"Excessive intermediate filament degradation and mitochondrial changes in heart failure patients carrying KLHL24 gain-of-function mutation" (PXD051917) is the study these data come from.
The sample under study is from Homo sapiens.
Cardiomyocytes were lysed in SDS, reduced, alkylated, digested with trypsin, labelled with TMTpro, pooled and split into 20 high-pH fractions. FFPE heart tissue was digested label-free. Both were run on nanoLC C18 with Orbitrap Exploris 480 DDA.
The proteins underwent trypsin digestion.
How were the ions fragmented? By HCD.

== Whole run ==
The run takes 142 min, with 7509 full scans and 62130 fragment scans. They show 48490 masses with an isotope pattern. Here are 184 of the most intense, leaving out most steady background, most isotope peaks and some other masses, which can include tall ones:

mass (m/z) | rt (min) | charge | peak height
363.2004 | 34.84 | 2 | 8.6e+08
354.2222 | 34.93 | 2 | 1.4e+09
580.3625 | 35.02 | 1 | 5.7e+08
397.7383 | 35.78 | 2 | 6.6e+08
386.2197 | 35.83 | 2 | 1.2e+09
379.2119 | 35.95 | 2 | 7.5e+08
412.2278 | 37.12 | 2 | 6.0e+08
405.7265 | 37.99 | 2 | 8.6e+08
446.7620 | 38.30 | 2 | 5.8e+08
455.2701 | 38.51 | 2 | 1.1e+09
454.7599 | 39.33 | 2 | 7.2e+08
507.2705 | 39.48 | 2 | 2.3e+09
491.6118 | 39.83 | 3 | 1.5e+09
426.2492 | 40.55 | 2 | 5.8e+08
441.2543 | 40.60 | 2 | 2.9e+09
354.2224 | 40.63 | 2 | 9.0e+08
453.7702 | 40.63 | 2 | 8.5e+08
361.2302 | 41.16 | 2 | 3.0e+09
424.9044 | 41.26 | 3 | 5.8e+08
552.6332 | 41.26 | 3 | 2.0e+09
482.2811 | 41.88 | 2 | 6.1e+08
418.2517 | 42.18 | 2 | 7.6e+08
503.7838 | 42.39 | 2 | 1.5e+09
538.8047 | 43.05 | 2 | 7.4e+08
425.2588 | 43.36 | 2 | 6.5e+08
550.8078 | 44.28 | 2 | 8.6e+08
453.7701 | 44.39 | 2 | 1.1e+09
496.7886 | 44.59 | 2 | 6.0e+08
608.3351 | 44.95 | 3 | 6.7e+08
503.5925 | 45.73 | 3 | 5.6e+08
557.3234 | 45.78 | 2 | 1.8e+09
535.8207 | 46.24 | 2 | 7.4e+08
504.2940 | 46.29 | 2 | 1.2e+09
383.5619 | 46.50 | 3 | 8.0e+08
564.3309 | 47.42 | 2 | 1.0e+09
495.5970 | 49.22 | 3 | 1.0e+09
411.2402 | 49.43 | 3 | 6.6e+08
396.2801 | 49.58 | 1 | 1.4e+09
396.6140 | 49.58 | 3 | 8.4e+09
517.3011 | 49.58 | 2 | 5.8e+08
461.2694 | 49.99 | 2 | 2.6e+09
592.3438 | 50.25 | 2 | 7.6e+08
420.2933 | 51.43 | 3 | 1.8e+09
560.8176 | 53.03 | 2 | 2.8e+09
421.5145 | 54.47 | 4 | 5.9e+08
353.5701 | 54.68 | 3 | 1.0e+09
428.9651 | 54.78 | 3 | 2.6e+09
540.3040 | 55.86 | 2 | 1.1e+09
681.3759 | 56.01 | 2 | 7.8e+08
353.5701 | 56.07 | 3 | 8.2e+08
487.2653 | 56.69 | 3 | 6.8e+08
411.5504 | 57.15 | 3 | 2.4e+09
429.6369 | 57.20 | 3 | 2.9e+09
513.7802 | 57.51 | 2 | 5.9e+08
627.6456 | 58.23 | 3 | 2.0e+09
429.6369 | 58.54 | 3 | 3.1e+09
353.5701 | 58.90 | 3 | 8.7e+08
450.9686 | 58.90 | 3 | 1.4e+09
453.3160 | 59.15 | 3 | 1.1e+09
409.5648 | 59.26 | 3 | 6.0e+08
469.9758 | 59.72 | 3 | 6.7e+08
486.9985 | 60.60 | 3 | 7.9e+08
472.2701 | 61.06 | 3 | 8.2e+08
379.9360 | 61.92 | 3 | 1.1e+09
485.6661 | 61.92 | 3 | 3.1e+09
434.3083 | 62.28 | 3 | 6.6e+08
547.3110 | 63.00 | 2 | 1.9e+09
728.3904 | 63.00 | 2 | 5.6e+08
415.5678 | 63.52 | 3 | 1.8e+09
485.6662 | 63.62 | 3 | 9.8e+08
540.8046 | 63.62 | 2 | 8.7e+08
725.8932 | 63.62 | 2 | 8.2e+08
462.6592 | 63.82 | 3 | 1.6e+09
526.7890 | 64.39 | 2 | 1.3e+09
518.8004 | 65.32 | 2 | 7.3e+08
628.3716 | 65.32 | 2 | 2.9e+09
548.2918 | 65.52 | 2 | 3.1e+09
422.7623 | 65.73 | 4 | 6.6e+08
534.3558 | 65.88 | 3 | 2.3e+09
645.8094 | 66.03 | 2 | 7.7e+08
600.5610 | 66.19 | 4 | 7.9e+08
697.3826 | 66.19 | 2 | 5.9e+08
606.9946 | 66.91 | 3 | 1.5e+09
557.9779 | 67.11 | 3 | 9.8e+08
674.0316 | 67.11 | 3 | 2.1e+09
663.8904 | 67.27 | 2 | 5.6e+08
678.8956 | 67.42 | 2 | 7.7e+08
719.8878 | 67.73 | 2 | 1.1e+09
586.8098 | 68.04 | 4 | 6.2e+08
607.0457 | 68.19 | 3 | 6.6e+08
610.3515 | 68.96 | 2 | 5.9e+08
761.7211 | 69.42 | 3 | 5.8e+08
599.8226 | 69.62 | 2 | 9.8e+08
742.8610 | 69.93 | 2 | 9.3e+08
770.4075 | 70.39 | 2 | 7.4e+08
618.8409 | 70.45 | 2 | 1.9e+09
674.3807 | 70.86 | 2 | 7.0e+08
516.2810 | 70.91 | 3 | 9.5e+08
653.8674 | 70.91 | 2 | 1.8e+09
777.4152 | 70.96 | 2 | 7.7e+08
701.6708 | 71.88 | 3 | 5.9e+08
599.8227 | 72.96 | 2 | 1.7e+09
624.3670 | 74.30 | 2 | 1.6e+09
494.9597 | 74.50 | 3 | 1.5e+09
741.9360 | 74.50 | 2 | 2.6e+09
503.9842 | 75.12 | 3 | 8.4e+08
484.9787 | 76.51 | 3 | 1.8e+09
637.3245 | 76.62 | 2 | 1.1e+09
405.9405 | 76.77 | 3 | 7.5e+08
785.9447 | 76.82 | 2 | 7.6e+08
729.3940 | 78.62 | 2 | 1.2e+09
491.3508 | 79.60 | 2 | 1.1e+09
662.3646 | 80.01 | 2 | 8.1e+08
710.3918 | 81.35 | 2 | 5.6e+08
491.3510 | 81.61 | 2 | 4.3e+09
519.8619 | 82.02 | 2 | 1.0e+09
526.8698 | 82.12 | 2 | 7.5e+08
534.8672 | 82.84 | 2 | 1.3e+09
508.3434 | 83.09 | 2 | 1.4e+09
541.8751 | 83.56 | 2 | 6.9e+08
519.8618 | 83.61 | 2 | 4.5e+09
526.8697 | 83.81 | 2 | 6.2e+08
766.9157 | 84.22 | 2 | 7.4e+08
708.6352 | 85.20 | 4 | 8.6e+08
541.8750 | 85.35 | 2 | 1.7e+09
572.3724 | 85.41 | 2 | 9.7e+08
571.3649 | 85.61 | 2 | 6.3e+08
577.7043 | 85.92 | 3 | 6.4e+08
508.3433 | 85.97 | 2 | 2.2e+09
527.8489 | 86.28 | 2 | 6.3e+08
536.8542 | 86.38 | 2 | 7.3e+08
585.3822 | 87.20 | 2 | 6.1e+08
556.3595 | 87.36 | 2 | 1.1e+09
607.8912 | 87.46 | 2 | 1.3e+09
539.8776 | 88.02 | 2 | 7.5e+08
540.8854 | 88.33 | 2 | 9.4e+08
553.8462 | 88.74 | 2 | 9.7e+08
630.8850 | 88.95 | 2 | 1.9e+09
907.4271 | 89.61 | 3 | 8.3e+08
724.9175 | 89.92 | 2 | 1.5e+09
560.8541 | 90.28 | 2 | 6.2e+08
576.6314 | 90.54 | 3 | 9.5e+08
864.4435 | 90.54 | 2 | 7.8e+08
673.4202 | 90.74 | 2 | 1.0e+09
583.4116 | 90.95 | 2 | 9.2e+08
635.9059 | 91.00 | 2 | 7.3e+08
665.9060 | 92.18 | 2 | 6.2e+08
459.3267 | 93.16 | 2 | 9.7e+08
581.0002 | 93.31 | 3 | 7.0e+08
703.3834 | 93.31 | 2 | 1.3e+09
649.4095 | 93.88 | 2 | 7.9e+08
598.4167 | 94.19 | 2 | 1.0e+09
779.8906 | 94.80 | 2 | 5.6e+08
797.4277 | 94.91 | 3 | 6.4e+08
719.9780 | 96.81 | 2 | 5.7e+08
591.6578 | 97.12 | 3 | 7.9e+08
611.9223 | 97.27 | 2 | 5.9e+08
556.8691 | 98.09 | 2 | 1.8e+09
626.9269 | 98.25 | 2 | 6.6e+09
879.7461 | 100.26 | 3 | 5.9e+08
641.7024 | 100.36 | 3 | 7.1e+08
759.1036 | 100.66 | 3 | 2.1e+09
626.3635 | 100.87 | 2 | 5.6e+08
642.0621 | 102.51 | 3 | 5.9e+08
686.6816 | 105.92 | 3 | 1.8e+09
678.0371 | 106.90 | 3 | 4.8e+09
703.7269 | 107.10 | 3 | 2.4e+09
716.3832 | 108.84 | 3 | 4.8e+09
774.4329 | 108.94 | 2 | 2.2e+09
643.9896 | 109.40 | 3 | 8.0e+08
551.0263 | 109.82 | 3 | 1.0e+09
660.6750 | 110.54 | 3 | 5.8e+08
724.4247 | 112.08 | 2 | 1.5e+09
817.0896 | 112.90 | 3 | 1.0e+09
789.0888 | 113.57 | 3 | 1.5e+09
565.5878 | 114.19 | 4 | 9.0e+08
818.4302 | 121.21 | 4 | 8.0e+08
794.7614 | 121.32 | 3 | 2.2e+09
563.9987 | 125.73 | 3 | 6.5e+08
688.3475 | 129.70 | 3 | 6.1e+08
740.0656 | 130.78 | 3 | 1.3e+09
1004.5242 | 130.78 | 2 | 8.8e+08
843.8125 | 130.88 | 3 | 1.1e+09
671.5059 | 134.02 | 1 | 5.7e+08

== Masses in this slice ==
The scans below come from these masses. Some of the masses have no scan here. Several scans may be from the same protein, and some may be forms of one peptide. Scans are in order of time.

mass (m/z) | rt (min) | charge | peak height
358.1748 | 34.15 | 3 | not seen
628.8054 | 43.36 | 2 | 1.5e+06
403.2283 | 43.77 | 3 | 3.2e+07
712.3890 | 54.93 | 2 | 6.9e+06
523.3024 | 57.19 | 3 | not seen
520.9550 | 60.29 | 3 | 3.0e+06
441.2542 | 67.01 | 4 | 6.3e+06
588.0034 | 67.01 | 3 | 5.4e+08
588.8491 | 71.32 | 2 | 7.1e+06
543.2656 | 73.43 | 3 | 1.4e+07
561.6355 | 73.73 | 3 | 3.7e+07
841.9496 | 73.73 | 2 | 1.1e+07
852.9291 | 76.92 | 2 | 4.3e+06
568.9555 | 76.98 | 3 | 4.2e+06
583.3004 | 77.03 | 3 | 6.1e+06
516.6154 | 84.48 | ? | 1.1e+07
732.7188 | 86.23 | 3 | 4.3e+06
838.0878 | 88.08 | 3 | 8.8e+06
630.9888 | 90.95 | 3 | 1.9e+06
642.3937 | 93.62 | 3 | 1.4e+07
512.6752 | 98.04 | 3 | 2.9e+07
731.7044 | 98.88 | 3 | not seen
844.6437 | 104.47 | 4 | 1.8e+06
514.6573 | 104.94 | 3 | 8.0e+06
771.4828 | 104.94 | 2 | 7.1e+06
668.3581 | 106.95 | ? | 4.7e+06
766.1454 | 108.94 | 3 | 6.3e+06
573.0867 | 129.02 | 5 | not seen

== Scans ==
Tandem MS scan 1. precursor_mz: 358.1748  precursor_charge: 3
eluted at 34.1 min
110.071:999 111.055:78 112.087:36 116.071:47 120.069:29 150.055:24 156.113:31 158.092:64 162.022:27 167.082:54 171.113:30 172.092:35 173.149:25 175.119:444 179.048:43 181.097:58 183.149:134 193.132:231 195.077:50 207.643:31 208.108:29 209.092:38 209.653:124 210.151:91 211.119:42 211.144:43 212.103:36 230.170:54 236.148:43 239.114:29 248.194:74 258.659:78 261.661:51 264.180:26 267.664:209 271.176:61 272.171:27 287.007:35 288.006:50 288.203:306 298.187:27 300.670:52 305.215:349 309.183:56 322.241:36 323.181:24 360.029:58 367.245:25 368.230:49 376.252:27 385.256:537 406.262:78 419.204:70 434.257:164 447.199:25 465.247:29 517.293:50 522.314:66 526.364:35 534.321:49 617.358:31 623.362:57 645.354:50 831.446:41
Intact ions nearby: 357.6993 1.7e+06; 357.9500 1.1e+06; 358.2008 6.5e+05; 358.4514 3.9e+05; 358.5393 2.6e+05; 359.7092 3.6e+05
Peptide candidates: no reliable match

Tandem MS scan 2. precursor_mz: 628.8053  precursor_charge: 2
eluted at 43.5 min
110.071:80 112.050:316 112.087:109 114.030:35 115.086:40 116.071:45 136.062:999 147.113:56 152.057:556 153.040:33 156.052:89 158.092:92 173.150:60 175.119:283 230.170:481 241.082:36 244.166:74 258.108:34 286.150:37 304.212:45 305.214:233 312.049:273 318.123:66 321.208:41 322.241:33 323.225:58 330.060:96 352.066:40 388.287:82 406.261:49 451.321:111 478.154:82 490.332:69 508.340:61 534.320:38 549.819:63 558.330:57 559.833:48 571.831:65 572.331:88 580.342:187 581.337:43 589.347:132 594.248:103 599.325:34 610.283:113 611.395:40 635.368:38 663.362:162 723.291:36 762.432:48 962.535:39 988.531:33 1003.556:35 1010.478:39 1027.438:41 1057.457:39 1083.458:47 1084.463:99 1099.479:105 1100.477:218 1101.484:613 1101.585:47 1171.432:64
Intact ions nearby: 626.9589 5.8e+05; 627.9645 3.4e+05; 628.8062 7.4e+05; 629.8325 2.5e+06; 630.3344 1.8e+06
Peptide candidates:
1) [TMTpro]-TQEVC[Carbamidomethyl]C[Carbamidomethyl]R | fairly high, 90%
Source protein: Latent-transforming growth factor beta-binding protein 4 (LTBP4, Q8N2S1)
Explained peaks: 112.087: R-NH3 immonium; 158.092: y1-NH3; 175.119: y1; 305.214: cleaved tag; 318.123: y2-NH3; 406.261: b1; 478.154: y3-NH3; 534.320: b2; 594.248: y4; 635.368: a3; 663.362: b3; 723.291: y5; 762.432: b4

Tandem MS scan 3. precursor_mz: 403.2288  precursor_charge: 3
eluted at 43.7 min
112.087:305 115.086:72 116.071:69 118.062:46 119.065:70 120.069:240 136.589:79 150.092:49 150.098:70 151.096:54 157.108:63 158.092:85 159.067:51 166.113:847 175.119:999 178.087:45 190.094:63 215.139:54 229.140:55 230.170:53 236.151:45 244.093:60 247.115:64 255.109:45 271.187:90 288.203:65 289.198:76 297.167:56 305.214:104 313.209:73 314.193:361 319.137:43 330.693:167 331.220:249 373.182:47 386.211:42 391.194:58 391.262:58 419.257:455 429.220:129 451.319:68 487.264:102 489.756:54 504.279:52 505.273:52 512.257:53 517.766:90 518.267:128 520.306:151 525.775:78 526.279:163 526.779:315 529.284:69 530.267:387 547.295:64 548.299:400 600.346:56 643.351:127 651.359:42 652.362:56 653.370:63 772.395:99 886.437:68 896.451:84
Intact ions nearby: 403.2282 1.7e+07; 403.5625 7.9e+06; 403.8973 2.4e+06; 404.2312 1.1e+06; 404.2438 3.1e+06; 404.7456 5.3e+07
Peptide candidates:
1) [TMTpro]-NELTDRR | high, 99%
Source protein: Divergent protein kinase domain 2A (DIPK2A, Q8NDZ4)
Explained peaks: 112.087: R-NH3 immonium; 157.108: y1-H2O; 158.092: y1-NH3; 166.113: y2 2+; 175.119: y1; 215.139: int LT; 305.214: cleaved tag; 313.209: y2-H2O; 314.193: y2-NH3; 330.693: y5 2+; 331.220: y2; 373.182: int TDR; 386.211: y6-H2O 2+; 391.262: a1; 419.257: b1; 429.220: y3-NH3; 520.306: a2; 529.284: y4-H2O; 530.267: y4-NH3; 547.295: y4; 548.299: b2; 643.351: y5-NH3; 772.395: y6-NH3

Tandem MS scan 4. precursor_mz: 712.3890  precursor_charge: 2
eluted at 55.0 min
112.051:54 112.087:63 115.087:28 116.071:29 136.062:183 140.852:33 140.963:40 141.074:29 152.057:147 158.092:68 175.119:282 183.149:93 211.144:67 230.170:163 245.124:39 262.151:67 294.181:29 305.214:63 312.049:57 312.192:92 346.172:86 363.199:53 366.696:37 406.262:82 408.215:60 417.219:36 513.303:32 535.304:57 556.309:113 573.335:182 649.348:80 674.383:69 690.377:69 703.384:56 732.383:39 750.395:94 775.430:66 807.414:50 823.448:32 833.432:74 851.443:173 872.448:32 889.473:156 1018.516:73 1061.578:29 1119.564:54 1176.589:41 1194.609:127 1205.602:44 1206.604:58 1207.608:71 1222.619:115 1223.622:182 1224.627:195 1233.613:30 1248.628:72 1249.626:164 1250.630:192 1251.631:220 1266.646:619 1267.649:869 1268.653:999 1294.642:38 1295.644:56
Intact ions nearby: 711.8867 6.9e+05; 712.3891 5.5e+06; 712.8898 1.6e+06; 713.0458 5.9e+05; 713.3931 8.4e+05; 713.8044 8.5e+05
Peptide candidates:
1) [TMTpro]-TENTTPITSR | high, 99%
Source protein: Nucleoside diphosphate-linked moiety X motif 6 (NUDT6, P53370)
Explained peaks: 112.087: R-NH3 immonium; 158.092: y1-NH3; 175.119: y1; 245.124: y2-NH3; 262.151: y2; 294.181: int TPI-H2O; 305.214: cleaved tag; 312.192: int TPI; 346.172: y3-NH3; 363.199: y3; 406.262: b1; 535.304: b2; 556.309: y5-NH3; 573.335: y5; 649.348: b3; 674.383: y6; 703.384: precursor-H2O 2+; 732.383: b4-H2O; 750.395: b4; 775.430: y7; 823.448: a5; 833.432: b5-H2O; 851.443: b5; 872.448: y8-NH3; 889.473: y8; 1018.516: y9; 1061.578: b7

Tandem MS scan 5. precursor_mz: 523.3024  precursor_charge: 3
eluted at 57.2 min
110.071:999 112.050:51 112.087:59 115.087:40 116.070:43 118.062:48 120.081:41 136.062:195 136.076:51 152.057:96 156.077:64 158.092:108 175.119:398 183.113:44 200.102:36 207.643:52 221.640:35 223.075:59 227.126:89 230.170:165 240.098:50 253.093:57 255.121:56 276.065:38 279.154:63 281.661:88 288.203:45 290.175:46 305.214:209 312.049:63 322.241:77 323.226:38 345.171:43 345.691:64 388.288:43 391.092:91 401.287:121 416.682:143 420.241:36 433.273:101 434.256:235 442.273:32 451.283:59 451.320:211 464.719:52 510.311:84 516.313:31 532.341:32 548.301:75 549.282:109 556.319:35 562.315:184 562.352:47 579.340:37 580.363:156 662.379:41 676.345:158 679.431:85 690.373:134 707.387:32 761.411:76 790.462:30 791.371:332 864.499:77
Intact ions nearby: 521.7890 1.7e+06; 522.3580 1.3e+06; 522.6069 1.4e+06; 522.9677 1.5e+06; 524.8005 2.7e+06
Peptide candidates:
1) [TMTpro]-EQQAQVEK[TMTpro] | high, 99%
Source protein: Splicing factor 3B subunit 2 (SF3B2, Q13435)
Explained peaks: 305.214: cleaved tag; 434.256: b1; 451.320: y1; 562.315: b2; 562.352: y2-H2O; 580.363: y2; 662.379: a3; 679.431: y3; 690.373: b3; 761.411: b4; 790.462: y4-NH3

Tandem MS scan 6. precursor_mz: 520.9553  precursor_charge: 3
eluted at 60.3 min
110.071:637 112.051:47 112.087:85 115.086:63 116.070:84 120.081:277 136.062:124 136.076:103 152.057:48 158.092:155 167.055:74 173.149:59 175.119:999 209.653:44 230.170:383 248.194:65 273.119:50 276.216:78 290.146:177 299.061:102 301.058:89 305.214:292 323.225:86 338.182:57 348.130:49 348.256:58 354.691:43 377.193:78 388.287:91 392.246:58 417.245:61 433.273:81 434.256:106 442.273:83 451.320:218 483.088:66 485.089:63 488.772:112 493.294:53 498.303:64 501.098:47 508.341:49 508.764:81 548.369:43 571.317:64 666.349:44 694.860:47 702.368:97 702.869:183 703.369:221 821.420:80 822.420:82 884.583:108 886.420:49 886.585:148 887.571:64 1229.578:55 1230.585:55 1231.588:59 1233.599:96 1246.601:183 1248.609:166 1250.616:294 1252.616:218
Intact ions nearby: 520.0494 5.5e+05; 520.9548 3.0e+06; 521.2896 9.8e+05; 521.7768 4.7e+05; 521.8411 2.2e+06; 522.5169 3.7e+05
Peptide candidates:
1) [TMTpro]-EEK[TMTpro]FEDR | fairly high, 95%
Source protein: Heat shock protein 75 kDa, mitochondrial (TRAP1, Q12931)
Explained peaks: 112.087: R-NH3 immonium; 120.081: F immonium; 158.092: y1-NH3; 175.119: y1; 273.119: y2-NH3; 290.146: y2; 305.214: cleaved tag; 434.256: b1; 498.303: b3 2+

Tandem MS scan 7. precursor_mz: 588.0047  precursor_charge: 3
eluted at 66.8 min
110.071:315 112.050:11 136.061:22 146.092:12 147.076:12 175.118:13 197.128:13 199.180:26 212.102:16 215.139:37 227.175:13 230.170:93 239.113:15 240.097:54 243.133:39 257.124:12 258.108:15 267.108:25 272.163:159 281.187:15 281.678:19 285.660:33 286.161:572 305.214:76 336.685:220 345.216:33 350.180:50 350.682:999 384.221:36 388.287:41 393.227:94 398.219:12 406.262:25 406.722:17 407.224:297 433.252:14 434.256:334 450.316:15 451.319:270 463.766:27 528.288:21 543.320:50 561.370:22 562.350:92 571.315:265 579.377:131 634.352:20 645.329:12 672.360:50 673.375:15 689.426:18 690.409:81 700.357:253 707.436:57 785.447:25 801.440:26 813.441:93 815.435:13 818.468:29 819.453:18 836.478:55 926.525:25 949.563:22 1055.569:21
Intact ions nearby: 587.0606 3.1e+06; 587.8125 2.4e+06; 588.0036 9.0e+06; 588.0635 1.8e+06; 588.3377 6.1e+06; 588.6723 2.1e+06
Peptide candidates:
1) [TMTpro]-EHELLEQQK[TMTpro] | high, 99%
Source protein: Splicing factor 3B subunit 2 (SF3B2, Q13435)
Explained peaks: 110.071: H immonium; 199.180: int LL-CO; 215.139: int EL-CO; 227.175: int LL; 239.113: int HE-CO; 240.097: int EQ-H2O; 243.133: int EL; 257.124: int QQ; 258.108: int EQ; 267.108: int HE; 281.678: y2-NH3 2+; 286.161: b2 2+; 305.214: cleaved tag; 350.682: b3 2+; 398.219: b4-H2O 2+; 406.262: a1; 407.224: b4 2+; 434.256: b1; 451.319: y1; 463.766: b5 2+; 528.288: b6 2+; 543.320: a2; 561.370: y2-H2O; 562.350: y2-NH3; 571.315: b2; 579.377: y2; 672.360: a3; 689.426: y3-H2O; 690.409: y3-NH3; 700.357: b3; 707.436: y3; 785.447: a4; 813.441: b4; 818.468: y4-H2O; 819.453: y4-NH3; 836.478: y4; 926.525: b5; 949.563: y5; 1055.569: b6

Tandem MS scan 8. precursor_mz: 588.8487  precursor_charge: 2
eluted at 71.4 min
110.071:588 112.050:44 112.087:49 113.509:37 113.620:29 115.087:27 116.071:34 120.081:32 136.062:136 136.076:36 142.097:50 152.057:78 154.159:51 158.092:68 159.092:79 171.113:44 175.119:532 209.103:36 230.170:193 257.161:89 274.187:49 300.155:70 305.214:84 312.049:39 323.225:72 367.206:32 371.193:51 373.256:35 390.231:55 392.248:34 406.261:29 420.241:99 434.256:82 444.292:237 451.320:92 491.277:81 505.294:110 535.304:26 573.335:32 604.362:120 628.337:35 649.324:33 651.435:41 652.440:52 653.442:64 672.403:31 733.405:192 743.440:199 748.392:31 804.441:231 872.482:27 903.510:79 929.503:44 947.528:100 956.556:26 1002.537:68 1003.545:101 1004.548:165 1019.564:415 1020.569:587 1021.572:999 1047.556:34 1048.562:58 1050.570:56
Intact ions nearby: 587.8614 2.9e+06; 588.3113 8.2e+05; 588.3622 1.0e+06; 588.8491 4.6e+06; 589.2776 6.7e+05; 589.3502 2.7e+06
Peptide candidates:
1) [TMTpro]-EAVEAVVR | high, 99%
Source protein: LIX1-like protein (LIX1L, Q8IVB5)
Explained peaks: 112.087: R-NH3 immonium; 158.092: y1-NH3; 175.119: y1; 257.161: y2-NH3; 274.187: y2; 300.155: int AVE; 305.214: cleaved tag; 371.193: int AVEA; 373.256: y3; 406.261: a1; 434.256: b1; 444.292: y4; 505.294: b2; 573.335: y5; 604.362: b3; 672.403: y6; 733.405: b4; 743.440: y7; 804.441: b5; 903.510: b6

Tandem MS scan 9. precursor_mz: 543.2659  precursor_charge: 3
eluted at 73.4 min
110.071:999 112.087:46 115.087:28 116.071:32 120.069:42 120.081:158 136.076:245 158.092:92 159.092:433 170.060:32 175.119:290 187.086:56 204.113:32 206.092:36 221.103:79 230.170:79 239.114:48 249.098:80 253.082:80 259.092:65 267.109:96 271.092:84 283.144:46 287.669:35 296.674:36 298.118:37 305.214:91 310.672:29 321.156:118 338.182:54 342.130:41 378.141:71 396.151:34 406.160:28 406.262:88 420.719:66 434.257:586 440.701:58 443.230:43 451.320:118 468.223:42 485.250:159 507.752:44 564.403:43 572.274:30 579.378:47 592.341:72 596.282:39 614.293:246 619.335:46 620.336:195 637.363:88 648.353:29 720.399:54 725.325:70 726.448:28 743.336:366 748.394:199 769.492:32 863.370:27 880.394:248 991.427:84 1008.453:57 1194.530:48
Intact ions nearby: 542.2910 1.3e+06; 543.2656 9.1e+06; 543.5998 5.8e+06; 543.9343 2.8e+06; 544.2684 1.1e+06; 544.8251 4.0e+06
Peptide candidates:
1) [TMTpro]-EWQHEEFYR | high, 99%
Source protein: Heat shock protein 75 kDa, mitochondrial (TRAP1, Q12931)
Explained peaks: 110.071: H immonium; 112.087: R-NH3 immonium; 120.081: F immonium; 136.076: Y immonium; 158.092: y1-NH3; 159.092: W immonium; 175.119: y1; 239.114: int HE-CO; 249.098: int HE-H2O; 259.092: int EE; 267.109: int HE; 305.214: cleaved tag; 321.156: y2-NH3; 338.182: y2; 378.141: int HEE-H2O; 396.151: int HEE; 406.160: int EEF; 406.262: a1; 434.257: b1; 440.701: y6 2+; 443.230: b4 2+; 468.223: y3-NH3; 485.250: y3; 507.752: b5 2+; 572.274: b6 2+; 592.341: a2; 596.282: y4-H2O; 614.293: y4; 620.336: b2; 720.399: a3; 725.325: y5-H2O; 743.336: y5; 748.394: b3; 863.370: y6-NH3; 880.394: y6; 991.427: y7-NH3; 1008.453: y7; 1194.530: y8

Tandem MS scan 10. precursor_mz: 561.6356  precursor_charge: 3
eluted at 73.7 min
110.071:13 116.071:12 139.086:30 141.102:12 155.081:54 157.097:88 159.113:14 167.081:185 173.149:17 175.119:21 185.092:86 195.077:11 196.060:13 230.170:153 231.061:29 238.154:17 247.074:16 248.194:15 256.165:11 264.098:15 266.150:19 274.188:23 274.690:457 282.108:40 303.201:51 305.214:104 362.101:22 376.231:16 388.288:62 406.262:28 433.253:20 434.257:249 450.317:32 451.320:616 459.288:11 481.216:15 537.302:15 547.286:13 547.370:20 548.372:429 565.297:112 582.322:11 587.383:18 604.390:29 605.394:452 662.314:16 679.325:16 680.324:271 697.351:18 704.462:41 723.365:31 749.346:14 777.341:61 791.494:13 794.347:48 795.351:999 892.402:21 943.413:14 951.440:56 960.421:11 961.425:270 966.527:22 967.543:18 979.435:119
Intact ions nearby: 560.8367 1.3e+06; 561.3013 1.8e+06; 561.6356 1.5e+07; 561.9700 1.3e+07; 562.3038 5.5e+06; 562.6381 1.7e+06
Peptide candidates:
1) [TMTpro]-EMDDPSVGPK[TMTpro] | high, 99%
Source protein: Splicing factor 3B subunit 2 (SF3B2, Q13435)
Explained peaks: 155.081: int GP; 157.097: int VG; 167.081: int PS-H2O; 185.092: int PS; 231.061: int DD; 247.074: int MD; 274.690: y2 2+; 303.201: y3 2+; 305.214: cleaved tag; 362.101: int MDD; 406.262: a1; 434.257: b1; 451.320: y1; 537.302: a2; 547.286: b2-H2O; 548.372: y2; 565.297: b2; 587.383: y3-H2O; 605.394: y3; 662.314: b3-H2O; 680.324: b3; 704.462: y4; 777.341: b4-H2O; 791.494: y5; 795.351: b4; 892.402: b5; 951.440: a6; 961.425: b6-H2O; 979.435: b6

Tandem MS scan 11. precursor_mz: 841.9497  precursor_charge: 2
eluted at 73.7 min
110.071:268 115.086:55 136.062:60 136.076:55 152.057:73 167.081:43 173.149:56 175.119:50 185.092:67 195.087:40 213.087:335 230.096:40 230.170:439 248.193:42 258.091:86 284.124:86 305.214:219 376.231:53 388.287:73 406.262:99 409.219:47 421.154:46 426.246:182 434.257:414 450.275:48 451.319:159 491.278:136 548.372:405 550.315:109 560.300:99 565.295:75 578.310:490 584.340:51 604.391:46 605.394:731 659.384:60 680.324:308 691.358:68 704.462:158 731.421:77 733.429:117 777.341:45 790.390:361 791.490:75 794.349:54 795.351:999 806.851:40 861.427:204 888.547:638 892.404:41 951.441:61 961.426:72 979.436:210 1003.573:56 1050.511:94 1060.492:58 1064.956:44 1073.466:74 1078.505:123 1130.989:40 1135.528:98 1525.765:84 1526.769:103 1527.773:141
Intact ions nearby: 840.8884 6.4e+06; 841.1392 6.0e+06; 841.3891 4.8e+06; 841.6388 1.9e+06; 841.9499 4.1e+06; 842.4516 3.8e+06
Same neutral mass as scan 10, at another charge and at about the same time. Recurring here: scan 10's b4, b5, b6, y1, y2, y3, y4 and y5.
Peptide candidates:
1) [TMTpro]-EMDDPSVGPK[TMTpro] | high, 99%
Source protein: Splicing factor 3B subunit 2 (SF3B2, Q13435)
Explained peaks: 167.081: int PS-H2O; 185.092: int PS; 213.087: int DP; 305.214: cleaved tag; 406.262: a1; 434.257: b1; 451.319: y1; 548.372: y2; 565.295: b2; 605.394: y3; 680.324: b3; 704.462: y4; 777.341: b4-H2O; 791.490: y5; 795.351: b4; 888.547: y6; 892.404: b5; 951.441: a6; 961.426: b6-H2O; 979.436: b6; 1003.573: y7; 1050.511: a7; 1060.492: b7-H2O; 1078.505: b7; 1135.528: b8

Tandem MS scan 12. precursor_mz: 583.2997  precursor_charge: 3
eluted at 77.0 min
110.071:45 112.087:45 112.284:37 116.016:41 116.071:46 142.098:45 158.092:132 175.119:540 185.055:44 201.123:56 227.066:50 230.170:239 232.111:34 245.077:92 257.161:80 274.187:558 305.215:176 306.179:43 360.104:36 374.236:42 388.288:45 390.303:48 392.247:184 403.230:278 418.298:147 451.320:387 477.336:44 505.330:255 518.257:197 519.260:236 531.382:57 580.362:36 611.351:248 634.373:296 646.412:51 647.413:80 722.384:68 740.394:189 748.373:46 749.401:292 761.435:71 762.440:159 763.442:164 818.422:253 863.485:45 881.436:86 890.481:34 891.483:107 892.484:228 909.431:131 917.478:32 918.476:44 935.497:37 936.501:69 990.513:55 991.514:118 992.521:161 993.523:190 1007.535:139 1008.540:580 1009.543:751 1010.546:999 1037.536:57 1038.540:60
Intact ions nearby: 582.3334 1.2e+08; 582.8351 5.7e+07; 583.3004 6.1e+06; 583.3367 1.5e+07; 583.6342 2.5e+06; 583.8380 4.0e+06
Peptide candidates:
1) [TMTpro]-SLEDC[Carbamidomethyl]VEC[Carbamidomethyl]K[TMTpro] | high, 99%
Source protein: Rho GTPase-activating protein 35 (ARHGAP35, Q9NRY4)
Explained peaks: 305.215: cleaved tag; 306.179: y2 2+; 392.247: b1; 451.320: y1; 477.336: a2; 505.330: b2; 611.351: y2; 634.373: b3; 722.384: y3-H2O; 740.394: y3; 749.401: b4; 881.436: a5; 909.431: b5
Probably mixed in: [TMTpro]-LIDDEVR, 2+, precursor 582.33. Ions: 175.119: y1; 274.187: y2; 403.230: y3; 518.257: y4; 531.382: b2; 646.412: b3; 761.435: b4; 890.481: b5

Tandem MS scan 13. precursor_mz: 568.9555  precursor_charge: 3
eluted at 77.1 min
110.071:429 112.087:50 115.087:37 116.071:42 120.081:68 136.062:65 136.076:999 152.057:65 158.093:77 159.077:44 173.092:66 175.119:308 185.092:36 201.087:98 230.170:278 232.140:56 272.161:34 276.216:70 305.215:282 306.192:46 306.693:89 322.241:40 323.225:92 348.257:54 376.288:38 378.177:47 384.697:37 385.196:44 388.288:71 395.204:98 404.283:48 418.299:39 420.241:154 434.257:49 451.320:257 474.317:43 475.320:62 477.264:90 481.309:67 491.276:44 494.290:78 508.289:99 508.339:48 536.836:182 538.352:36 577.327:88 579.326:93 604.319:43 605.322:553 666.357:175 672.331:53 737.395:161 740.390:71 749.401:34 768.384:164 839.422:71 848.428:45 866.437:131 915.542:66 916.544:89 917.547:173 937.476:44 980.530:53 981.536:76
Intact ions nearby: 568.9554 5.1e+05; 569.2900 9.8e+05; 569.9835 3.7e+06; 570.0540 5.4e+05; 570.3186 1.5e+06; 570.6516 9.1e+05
Peptide candidates:
1) [TMTpro]-N[Deamidated]GQYAEASALYGR | high, 99%
Source protein: Mitochondrial import receptor subunit TOM34 (TOMM34, Q15785)
Explained peaks: 112.087: R-NH3 immonium; 136.076: Y immonium; 158.093: y1-NH3; 159.077: int AS; 173.092: int AE-CO; 175.119: y1; 201.087: int AE; 232.140: y2; 272.161: int SAL; 305.215: cleaved tag; 378.177: y3-NH3; 395.204: y3; 420.241: b1; 477.264: b2; 508.289: y4; 577.327: a3; 579.326: y5; 605.322: b3; 666.357: y6; 737.395: y7; 740.390: a4; 768.384: b4; 839.422: b5; 848.428: y8-H2O; 866.437: y8; 937.476: y9

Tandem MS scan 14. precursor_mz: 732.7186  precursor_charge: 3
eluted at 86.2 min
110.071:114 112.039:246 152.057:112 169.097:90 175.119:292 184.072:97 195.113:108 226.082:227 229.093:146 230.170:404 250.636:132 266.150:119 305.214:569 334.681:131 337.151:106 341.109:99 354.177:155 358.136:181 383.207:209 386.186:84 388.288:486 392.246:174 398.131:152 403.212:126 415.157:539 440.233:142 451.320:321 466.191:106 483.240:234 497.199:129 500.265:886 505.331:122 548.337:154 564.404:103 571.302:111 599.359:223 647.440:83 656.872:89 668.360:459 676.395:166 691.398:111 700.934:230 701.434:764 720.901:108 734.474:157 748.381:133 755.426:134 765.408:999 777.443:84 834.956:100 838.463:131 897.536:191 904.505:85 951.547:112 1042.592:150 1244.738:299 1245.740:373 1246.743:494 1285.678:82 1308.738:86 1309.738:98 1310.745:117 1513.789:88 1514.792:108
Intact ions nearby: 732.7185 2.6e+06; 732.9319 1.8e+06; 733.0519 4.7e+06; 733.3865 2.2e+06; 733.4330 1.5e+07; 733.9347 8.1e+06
Peptide candidates:
1) [Acetyl]-SNNGLDIQDK[TMTpro]PPAPPMR | high, 99%
Source protein: Serine/threonine-protein kinase PAK 1 (PAK1, Q13153)
Explained peaks: 169.097: int PA; 175.119: y1; 195.113: int PP; 226.082: b2-H2O; 229.093: int NN; 250.636: y4 2+; 266.150: int PPA; 305.214: cleaved tag; 334.681: y6 2+; 341.109: b3-NH3; 358.136: b3; 383.207: y7 2+; 386.186: y3-NH3; 398.131: b4-NH3; 403.212: y3; 415.157: b4; 483.240: y4-NH3; 500.265: y4; 548.337: int DK[TMTpro]; 571.302: y5; 599.359: y8 2+; 656.872: y9 2+; 668.360: y6; 676.395: int QDK[TMTpro]; 720.901: y10 2+; 748.381: y7-NH3; 765.408: y7; 777.443: y11 2+; 834.956: y12 2+

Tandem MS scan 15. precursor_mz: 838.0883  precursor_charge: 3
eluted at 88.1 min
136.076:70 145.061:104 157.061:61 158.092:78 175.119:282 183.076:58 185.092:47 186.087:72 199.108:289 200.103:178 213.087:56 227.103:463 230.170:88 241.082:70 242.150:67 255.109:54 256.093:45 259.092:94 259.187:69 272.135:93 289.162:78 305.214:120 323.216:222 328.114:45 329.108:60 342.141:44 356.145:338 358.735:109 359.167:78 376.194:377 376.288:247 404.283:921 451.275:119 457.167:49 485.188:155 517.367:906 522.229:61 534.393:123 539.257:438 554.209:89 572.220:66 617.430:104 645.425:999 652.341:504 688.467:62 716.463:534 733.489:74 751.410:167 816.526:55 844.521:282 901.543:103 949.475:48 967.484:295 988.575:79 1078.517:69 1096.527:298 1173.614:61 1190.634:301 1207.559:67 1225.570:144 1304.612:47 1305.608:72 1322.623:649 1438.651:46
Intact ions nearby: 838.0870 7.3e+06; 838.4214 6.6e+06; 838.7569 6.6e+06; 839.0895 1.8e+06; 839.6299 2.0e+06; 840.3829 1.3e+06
Peptide candidates:
1) [TMTpro]-VLQAQGSSDPEEESVLYSNR | high, 99%
Source protein: Mitochondrial import receptor subunit TOM34 (TOMM34, Q15785)
Explained peaks: 136.076: Y immonium; 145.061: int GS; 158.092: y1-NH3; 175.119: y1; 185.092: int DP-CO; 186.087: int QG; 199.108: int PE-CO; 200.103: int QA; 213.087: int DP; 227.103: int PE; 241.082: int EE-H2O; 242.150: int LQ; 259.092: int EE; 272.135: y2-NH3; 289.162: y2; 305.214: cleaved tag; 356.145: int PEE; 359.167: y3-NH3; 376.194: y3; 376.288: a1; 404.283: b1; 485.188: int PEEE; 517.367: b2; 522.229: y4-NH3; 539.257: y4; 572.220: int PEEES; 617.430: a3; 645.425: b3; 652.341: y5; 688.467: a4; 716.463: b4; 751.410: y6; 816.526: a5; 844.521: b5; 901.543: b6; 949.475: y8-H2O; 967.484: y8; 988.575: b7; 1078.517: y9-H2O; 1096.527: y9; 1173.614: b9-NH3; 1190.634: b9; 1207.559: y10-H2O; 1225.570: y10; 1304.612: y11-H2O; 1305.608: y11-H2O isotope; 1322.623: y11

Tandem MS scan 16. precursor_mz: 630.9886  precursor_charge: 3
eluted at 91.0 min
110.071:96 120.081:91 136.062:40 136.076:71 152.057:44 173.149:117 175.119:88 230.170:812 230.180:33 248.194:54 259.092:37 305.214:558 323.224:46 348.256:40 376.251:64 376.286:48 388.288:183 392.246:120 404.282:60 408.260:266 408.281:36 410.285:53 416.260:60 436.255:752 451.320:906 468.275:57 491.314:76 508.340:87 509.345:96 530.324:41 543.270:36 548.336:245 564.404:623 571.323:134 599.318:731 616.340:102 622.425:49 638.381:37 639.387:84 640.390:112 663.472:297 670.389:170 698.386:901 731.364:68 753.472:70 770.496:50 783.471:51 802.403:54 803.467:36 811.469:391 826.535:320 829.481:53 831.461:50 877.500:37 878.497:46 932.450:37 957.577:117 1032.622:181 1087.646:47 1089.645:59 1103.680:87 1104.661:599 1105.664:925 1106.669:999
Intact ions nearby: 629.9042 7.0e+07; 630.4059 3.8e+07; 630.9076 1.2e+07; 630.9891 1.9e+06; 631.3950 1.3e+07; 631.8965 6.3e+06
Peptide candidates:
1) [TMTpro]-VSGPWEEADAEAVAR | fairly high, 90%
Source protein: Latent-transforming growth factor beta-binding protein 4 (LTBP4, Q8N2S1)
Explained peaks: 175.119: y1; 305.214: cleaved tag; 376.286: a1; 404.282: b1; 416.260: y4; 491.314: b2; 530.324: b3-H2O; 548.336: b3; 599.318: y6-NH3; 616.340: y6; 731.364: y7; 802.403: y8; 803.467: a5; 831.461: b5

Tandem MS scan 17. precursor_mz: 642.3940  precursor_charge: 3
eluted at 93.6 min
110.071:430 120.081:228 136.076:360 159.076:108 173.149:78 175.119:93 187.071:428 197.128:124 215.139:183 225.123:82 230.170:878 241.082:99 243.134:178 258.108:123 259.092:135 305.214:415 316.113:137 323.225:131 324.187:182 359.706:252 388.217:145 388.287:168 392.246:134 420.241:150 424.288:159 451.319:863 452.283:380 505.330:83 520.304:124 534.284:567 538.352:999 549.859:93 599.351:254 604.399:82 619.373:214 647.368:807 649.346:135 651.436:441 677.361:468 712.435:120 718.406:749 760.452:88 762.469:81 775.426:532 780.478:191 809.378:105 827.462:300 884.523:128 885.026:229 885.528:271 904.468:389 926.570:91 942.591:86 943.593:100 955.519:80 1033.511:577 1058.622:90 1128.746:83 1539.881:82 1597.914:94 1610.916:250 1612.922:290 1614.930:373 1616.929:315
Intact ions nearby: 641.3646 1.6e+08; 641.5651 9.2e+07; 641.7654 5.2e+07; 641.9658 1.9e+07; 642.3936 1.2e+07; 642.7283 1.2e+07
Peptide candidates:
1) [TMTpro]-FFIDQSK[TMTpro]K[TMTpro] | fairly high, 85%
Source protein: Heat shock protein 75 kDa, mitochondrial (TRAP1, Q12931)
Explained peaks: 120.081: F immonium; 305.214: cleaved tag; 424.288: a1; 451.319: y1; 452.283: b1; 549.859: y4 2+; 599.351: b2; 712.435: b3; 827.462: b4; 955.519: b5
Probably mixed in: [TMTpro]-DNIAGEELELSK[TMTpro], 3+, precursor 642.69. Ions: 534.284: b2; 538.352: y2; 647.368: b3; 651.436: y3; 718.406: b4; 775.426: b5; 780.478: y4; 904.468: b6; 1033.511: b7

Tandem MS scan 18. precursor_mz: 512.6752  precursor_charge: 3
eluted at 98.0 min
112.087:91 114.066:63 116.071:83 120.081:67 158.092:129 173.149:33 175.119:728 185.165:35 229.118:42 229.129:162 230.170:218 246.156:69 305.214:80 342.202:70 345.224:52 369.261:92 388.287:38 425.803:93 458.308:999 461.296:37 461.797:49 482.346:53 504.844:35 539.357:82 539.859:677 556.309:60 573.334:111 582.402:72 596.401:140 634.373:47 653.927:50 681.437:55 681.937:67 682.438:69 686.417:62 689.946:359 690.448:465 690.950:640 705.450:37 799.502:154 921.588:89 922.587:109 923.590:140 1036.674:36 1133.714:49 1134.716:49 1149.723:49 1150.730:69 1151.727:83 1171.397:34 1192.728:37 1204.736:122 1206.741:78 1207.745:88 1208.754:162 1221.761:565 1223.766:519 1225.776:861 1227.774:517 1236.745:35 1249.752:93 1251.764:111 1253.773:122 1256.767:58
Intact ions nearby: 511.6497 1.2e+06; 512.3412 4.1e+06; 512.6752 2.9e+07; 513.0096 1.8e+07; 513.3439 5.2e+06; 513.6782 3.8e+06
Peptide candidates:
1) [TMTpro]-K[TMTpro]LLDIVAR | high, 99%
Source protein: Heat shock protein 75 kDa, mitochondrial (TRAP1, Q12931)
Explained peaks: 112.087: R-NH3 immonium; 158.092: y1-NH3; 175.119: y1; 229.129: y2-NH3; 246.156: y2; 305.214: cleaved tag; 342.202: int LLD; 345.224: y3; 369.261: b1 2+; 425.803: b2 2+; 458.308: y4; 482.346: b3 2+; 539.859: b4 2+; 556.309: y5-NH3; 573.334: y5; 596.401: b5 2+; 686.417: y6; 799.502: y7

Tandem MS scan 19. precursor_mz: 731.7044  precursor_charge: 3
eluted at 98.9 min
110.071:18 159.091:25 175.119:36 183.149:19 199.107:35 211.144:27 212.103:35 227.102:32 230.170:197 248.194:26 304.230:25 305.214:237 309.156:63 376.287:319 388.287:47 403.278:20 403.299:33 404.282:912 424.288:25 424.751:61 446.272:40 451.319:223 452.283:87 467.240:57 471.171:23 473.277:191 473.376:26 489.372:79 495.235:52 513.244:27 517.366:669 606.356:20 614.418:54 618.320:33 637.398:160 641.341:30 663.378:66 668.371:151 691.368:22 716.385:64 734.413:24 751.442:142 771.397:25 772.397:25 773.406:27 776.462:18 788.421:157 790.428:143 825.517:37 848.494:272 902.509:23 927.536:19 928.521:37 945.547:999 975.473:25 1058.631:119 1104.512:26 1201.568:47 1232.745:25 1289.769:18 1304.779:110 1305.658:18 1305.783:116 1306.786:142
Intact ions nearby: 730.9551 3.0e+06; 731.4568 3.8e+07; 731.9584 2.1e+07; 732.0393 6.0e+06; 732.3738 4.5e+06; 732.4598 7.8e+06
Peptide candidates:
1) [TMTpro]-FPGGLSEPEEDIGDTAVR | fairly high, 90%
Source protein: Nucleoside diphosphate-linked moiety X motif 6 (NUDT6, P53370)
Explained peaks: 175.119: y1; 305.214: cleaved tag; 424.288: a1; 446.272: y4; 452.283: b1; 606.356: b3; 618.320: y6; 663.378: b4; 776.462: b5; 975.473: y9; 1104.512: y10; 1201.568: y11
Probably mixed in: [TMTpro]-VLPPNWK[TMTpro], 2+, precursor 731.46. Ions: 451.319: y1; 517.366: b2; 614.418: b3; 637.398: y2; 751.442: y3; 825.517: b5; 848.494: y4; 945.547: y5; 1058.631: y6

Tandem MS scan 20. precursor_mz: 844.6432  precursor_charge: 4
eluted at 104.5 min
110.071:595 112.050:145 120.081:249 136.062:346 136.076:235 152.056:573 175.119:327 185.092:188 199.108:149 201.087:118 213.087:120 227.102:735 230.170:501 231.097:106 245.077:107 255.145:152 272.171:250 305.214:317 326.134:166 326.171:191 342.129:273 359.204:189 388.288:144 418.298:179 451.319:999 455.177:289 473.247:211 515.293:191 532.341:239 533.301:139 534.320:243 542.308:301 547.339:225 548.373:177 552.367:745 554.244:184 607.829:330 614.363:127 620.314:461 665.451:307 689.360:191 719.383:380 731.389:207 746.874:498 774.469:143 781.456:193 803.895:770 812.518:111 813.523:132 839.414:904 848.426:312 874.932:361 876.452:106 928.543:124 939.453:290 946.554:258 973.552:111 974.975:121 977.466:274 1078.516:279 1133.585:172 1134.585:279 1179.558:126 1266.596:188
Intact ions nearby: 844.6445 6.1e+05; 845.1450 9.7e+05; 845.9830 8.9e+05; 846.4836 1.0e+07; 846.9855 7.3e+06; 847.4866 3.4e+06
Peptide candidates:
1) [TMTpro]-NIIEATHMYDNAAEAC[Carbamidomethyl]STTEEVFNSPR with an M+1 precursor | high, 98%
Source protein: Rho GTPase-activating protein 35 (ARHGAP35, Q9NRY4)
Explained peaks: 110.071: H immonium; 120.081: F immonium; 136.076: Y immonium; 175.119: y1; 185.092: int SP; 201.087: int EA; 213.087: int TE-H2O; 231.097: int TE; 255.145: y2-NH3; 272.171: y2; 305.214: cleaved tag; 359.204: y3; 473.247: y4; 532.341: b2; 533.301: b7-H2O 2+; 542.308: b7 2+; 607.829: b8 2+; 620.314: y5; 689.360: b9 2+; 719.383: y6; 746.874: b10 2+; 774.469: b4; 803.895: b11 2+; 839.414: b12 2+; 848.426: y7; 874.932: b13 2+; 928.543: b6-H2O; 939.453: b14 2+; 946.554: b6; 974.975: b15 2+; 977.466: y8; 1078.516: y9; 1179.558: y10; 1266.596: y11

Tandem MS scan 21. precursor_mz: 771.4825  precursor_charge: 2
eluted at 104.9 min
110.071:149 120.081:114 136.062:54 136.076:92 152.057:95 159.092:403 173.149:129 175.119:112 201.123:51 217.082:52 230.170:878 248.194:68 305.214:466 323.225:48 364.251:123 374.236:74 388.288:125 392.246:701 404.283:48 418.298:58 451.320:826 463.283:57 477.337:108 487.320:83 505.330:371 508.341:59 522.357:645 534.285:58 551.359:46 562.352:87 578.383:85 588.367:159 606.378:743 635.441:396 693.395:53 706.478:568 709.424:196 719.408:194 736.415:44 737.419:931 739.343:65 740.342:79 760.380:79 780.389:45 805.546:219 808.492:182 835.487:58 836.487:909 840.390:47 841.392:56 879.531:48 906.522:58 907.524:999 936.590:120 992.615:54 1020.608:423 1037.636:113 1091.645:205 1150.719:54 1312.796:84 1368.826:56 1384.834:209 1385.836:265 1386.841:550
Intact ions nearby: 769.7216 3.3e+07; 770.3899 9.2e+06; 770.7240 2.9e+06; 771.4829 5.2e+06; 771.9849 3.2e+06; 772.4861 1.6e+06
Peptide candidates:
1) [TMTpro]-SLTMVALAK[TMTpro] | high, 99%
Source protein: Serine beta-lactamase-like protein LACTB, mitochondrial (LACTB, P83111)
Explained peaks: 305.214: cleaved tag; 364.251: a1; 392.246: b1; 451.320: y1; 477.337: a2; 487.320: b2-H2O; 505.330: b2; 522.357: y2; 578.383: a3; 588.367: b3-H2O; 606.378: b3; 635.441: y3; 706.478: y4; 709.424: a4; 719.408: b4-H2O; 737.419: b4; 805.546: y5; 808.492: a5; 836.487: b5; 879.531: a6; 907.524: b6; 936.590: y6; 992.615: a7; 1020.608: b7; 1037.636: y7; 1091.645: b8; 1150.719: y8

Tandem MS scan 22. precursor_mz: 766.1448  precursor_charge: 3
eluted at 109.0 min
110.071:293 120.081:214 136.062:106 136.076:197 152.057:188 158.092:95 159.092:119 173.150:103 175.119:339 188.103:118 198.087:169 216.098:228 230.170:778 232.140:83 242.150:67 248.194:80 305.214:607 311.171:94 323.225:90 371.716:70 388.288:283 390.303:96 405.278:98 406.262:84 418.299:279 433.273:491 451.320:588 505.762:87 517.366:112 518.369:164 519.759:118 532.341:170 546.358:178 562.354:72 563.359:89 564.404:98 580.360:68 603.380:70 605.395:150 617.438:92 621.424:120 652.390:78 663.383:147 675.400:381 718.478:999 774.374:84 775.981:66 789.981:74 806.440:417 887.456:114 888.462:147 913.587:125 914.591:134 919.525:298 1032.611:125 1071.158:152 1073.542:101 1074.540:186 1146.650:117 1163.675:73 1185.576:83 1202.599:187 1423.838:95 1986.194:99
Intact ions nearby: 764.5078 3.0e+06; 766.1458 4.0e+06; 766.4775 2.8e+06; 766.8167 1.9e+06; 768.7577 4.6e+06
Peptide candidates:
1) [TMTpro]-QLEMILNK[TMTpro]PGLK[TMTpro] | high, 99%
Source protein: Aldo-keto reductase family 1 member C1 (AKR1C1, Q04828) (or a close relative)
Explained peaks: 305.214: cleaved tag; 405.278: a1; 433.273: b1; 451.320: y1; 546.358: b2; 564.404: y2; 621.424: y3; 675.400: b3; 718.478: y4; 789.981: b8 2+; 806.440: b4; 919.525: b5; 1032.611: b6; 1146.650: b7

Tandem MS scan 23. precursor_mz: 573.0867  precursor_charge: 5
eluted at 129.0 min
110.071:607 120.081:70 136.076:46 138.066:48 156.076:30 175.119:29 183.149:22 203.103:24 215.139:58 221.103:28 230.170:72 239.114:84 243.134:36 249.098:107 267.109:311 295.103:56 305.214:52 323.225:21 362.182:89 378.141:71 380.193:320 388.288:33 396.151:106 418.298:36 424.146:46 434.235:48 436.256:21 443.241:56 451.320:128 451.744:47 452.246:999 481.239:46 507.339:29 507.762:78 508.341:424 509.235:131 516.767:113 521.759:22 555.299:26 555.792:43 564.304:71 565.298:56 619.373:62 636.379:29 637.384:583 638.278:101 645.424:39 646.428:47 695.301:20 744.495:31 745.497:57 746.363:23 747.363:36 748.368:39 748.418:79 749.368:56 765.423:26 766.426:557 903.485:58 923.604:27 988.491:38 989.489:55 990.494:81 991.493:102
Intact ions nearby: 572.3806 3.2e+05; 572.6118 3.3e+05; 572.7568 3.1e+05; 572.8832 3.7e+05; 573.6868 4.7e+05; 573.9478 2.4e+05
Peptide candidates: no confident match

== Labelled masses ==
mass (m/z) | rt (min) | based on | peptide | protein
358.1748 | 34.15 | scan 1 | unknown | -
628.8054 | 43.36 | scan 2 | [TMTpro]-TQEVC[Carbamidomethyl]C[Carbamidomethyl]R | LTBP4
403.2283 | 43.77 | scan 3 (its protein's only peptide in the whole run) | [TMTpro]-NELTDRR | DIPK2A (rests on one peptide)
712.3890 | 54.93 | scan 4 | [TMTpro]-TENTTPITSR | NUDT6
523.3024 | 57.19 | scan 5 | [TMTpro]-EQQAQVEK[TMTpro] | SF3B2
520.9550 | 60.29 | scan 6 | [TMTpro]-EEK[TMTpro]FEDR | TRAP1
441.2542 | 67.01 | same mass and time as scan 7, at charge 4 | [TMTpro]-EHELLEQQK[TMTpro] | SF3B2
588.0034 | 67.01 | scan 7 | [TMTpro]-EHELLEQQK[TMTpro] | SF3B2
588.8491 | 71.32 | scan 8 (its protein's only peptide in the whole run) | [TMTpro]-EAVEAVVR | LIX1L (rests on one peptide)
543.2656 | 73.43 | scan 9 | [TMTpro]-EWQHEEFYR | TRAP1
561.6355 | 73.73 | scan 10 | [TMTpro]-EMDDPSVGPK[TMTpro] | SF3B2
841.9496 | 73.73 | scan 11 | [TMTpro]-EMDDPSVGPK[TMTpro] | SF3B2
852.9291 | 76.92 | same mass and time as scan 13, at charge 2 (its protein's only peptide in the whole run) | [TMTpro]-N[Deamidated]GQYAEASALYGR | TOMM34 (rests on one peptide)
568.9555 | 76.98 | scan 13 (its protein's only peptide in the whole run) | [TMTpro]-N[Deamidated]GQYAEASALYGR | TOMM34 (rests on one peptide)
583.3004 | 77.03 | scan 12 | [TMTpro]-SLEDC[Carbamidomethyl]VEC[Carbamidomethyl]K[TMTpro] | ARHGAP35
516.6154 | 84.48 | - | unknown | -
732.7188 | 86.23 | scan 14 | [Acetyl]-SNNGLDIQDK[TMTpro]PPAPPMR | PAK1
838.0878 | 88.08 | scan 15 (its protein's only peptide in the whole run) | [TMTpro]-VLQAQGSSDPEEESVLYSNR | TOMM34 (rests on one peptide)
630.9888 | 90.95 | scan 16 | [TMTpro]-VSGPWEEADAEAVAR | LTBP4
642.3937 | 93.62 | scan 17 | [TMTpro]-FFIDQSK[TMTpro]K[TMTpro] | TRAP1
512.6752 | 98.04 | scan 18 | [TMTpro]-K[TMTpro]LLDIVAR | TRAP1
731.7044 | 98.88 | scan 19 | [TMTpro]-FPGGLSEPEEDIGDTAVR | NUDT6
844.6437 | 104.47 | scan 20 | [TMTpro]-NIIEATHMYDNAAEAC[Carbamidomethyl]STTEEVFNSPR with an M+1 precursor | ARHGAP35
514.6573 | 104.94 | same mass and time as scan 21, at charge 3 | [TMTpro]-SLTMVALAK[TMTpro] | LACTB
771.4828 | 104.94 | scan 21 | [TMTpro]-SLTMVALAK[TMTpro] | LACTB
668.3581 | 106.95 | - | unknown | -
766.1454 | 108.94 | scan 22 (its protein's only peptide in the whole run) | [TMTpro]-QLEMILNK[TMTpro]PGLK[TMTpro] | AKR1C1 (or a close relative) (rests on one peptide)
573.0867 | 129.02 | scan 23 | unknown | -

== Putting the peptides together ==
- Scans 2 and 16: 2 peptides of Latent-transforming growth factor beta-binding protein 4 (LTBP4, Q8N2S1). These scans cover residues 240-254 and 307-313 of its 1624 residues.
- Scans 4 and 19: 2 peptides of Nucleoside diphosphate-linked moiety X motif 6 (NUDT6, P53370). These scans cover residues 173-190 and 257-266 of its 316 residues.
- Scans 5, 7, 10 and 11: 3 peptides of Splicing factor 3B subunit 2 (SF3B2, Q13435). These scans cover residues 174-182, 259-268 and 850-857 of its 895 residues.
- Scans 6, 9, 17 and 18: 4 peptides of Heat shock protein 75 kDa, mitochondrial (TRAP1, Q12931). These scans cover residues 96-103, 308-316, 425-432 and 561-567 of its 704 residues.
- Scans 12 and 20: 2 peptides of Rho GTPase-activating protein 35 (ARHGAP35, Q9NRY4). These scans cover residues 82-90 and 946-972 of its 1499 residues.
- Scans 13 and 15: 2 peptides of Mitochondrial import receptor subunit TOM34 (TOMM34, Q15785). These scans cover residues 22-34 and 38-57 of its 309 residues.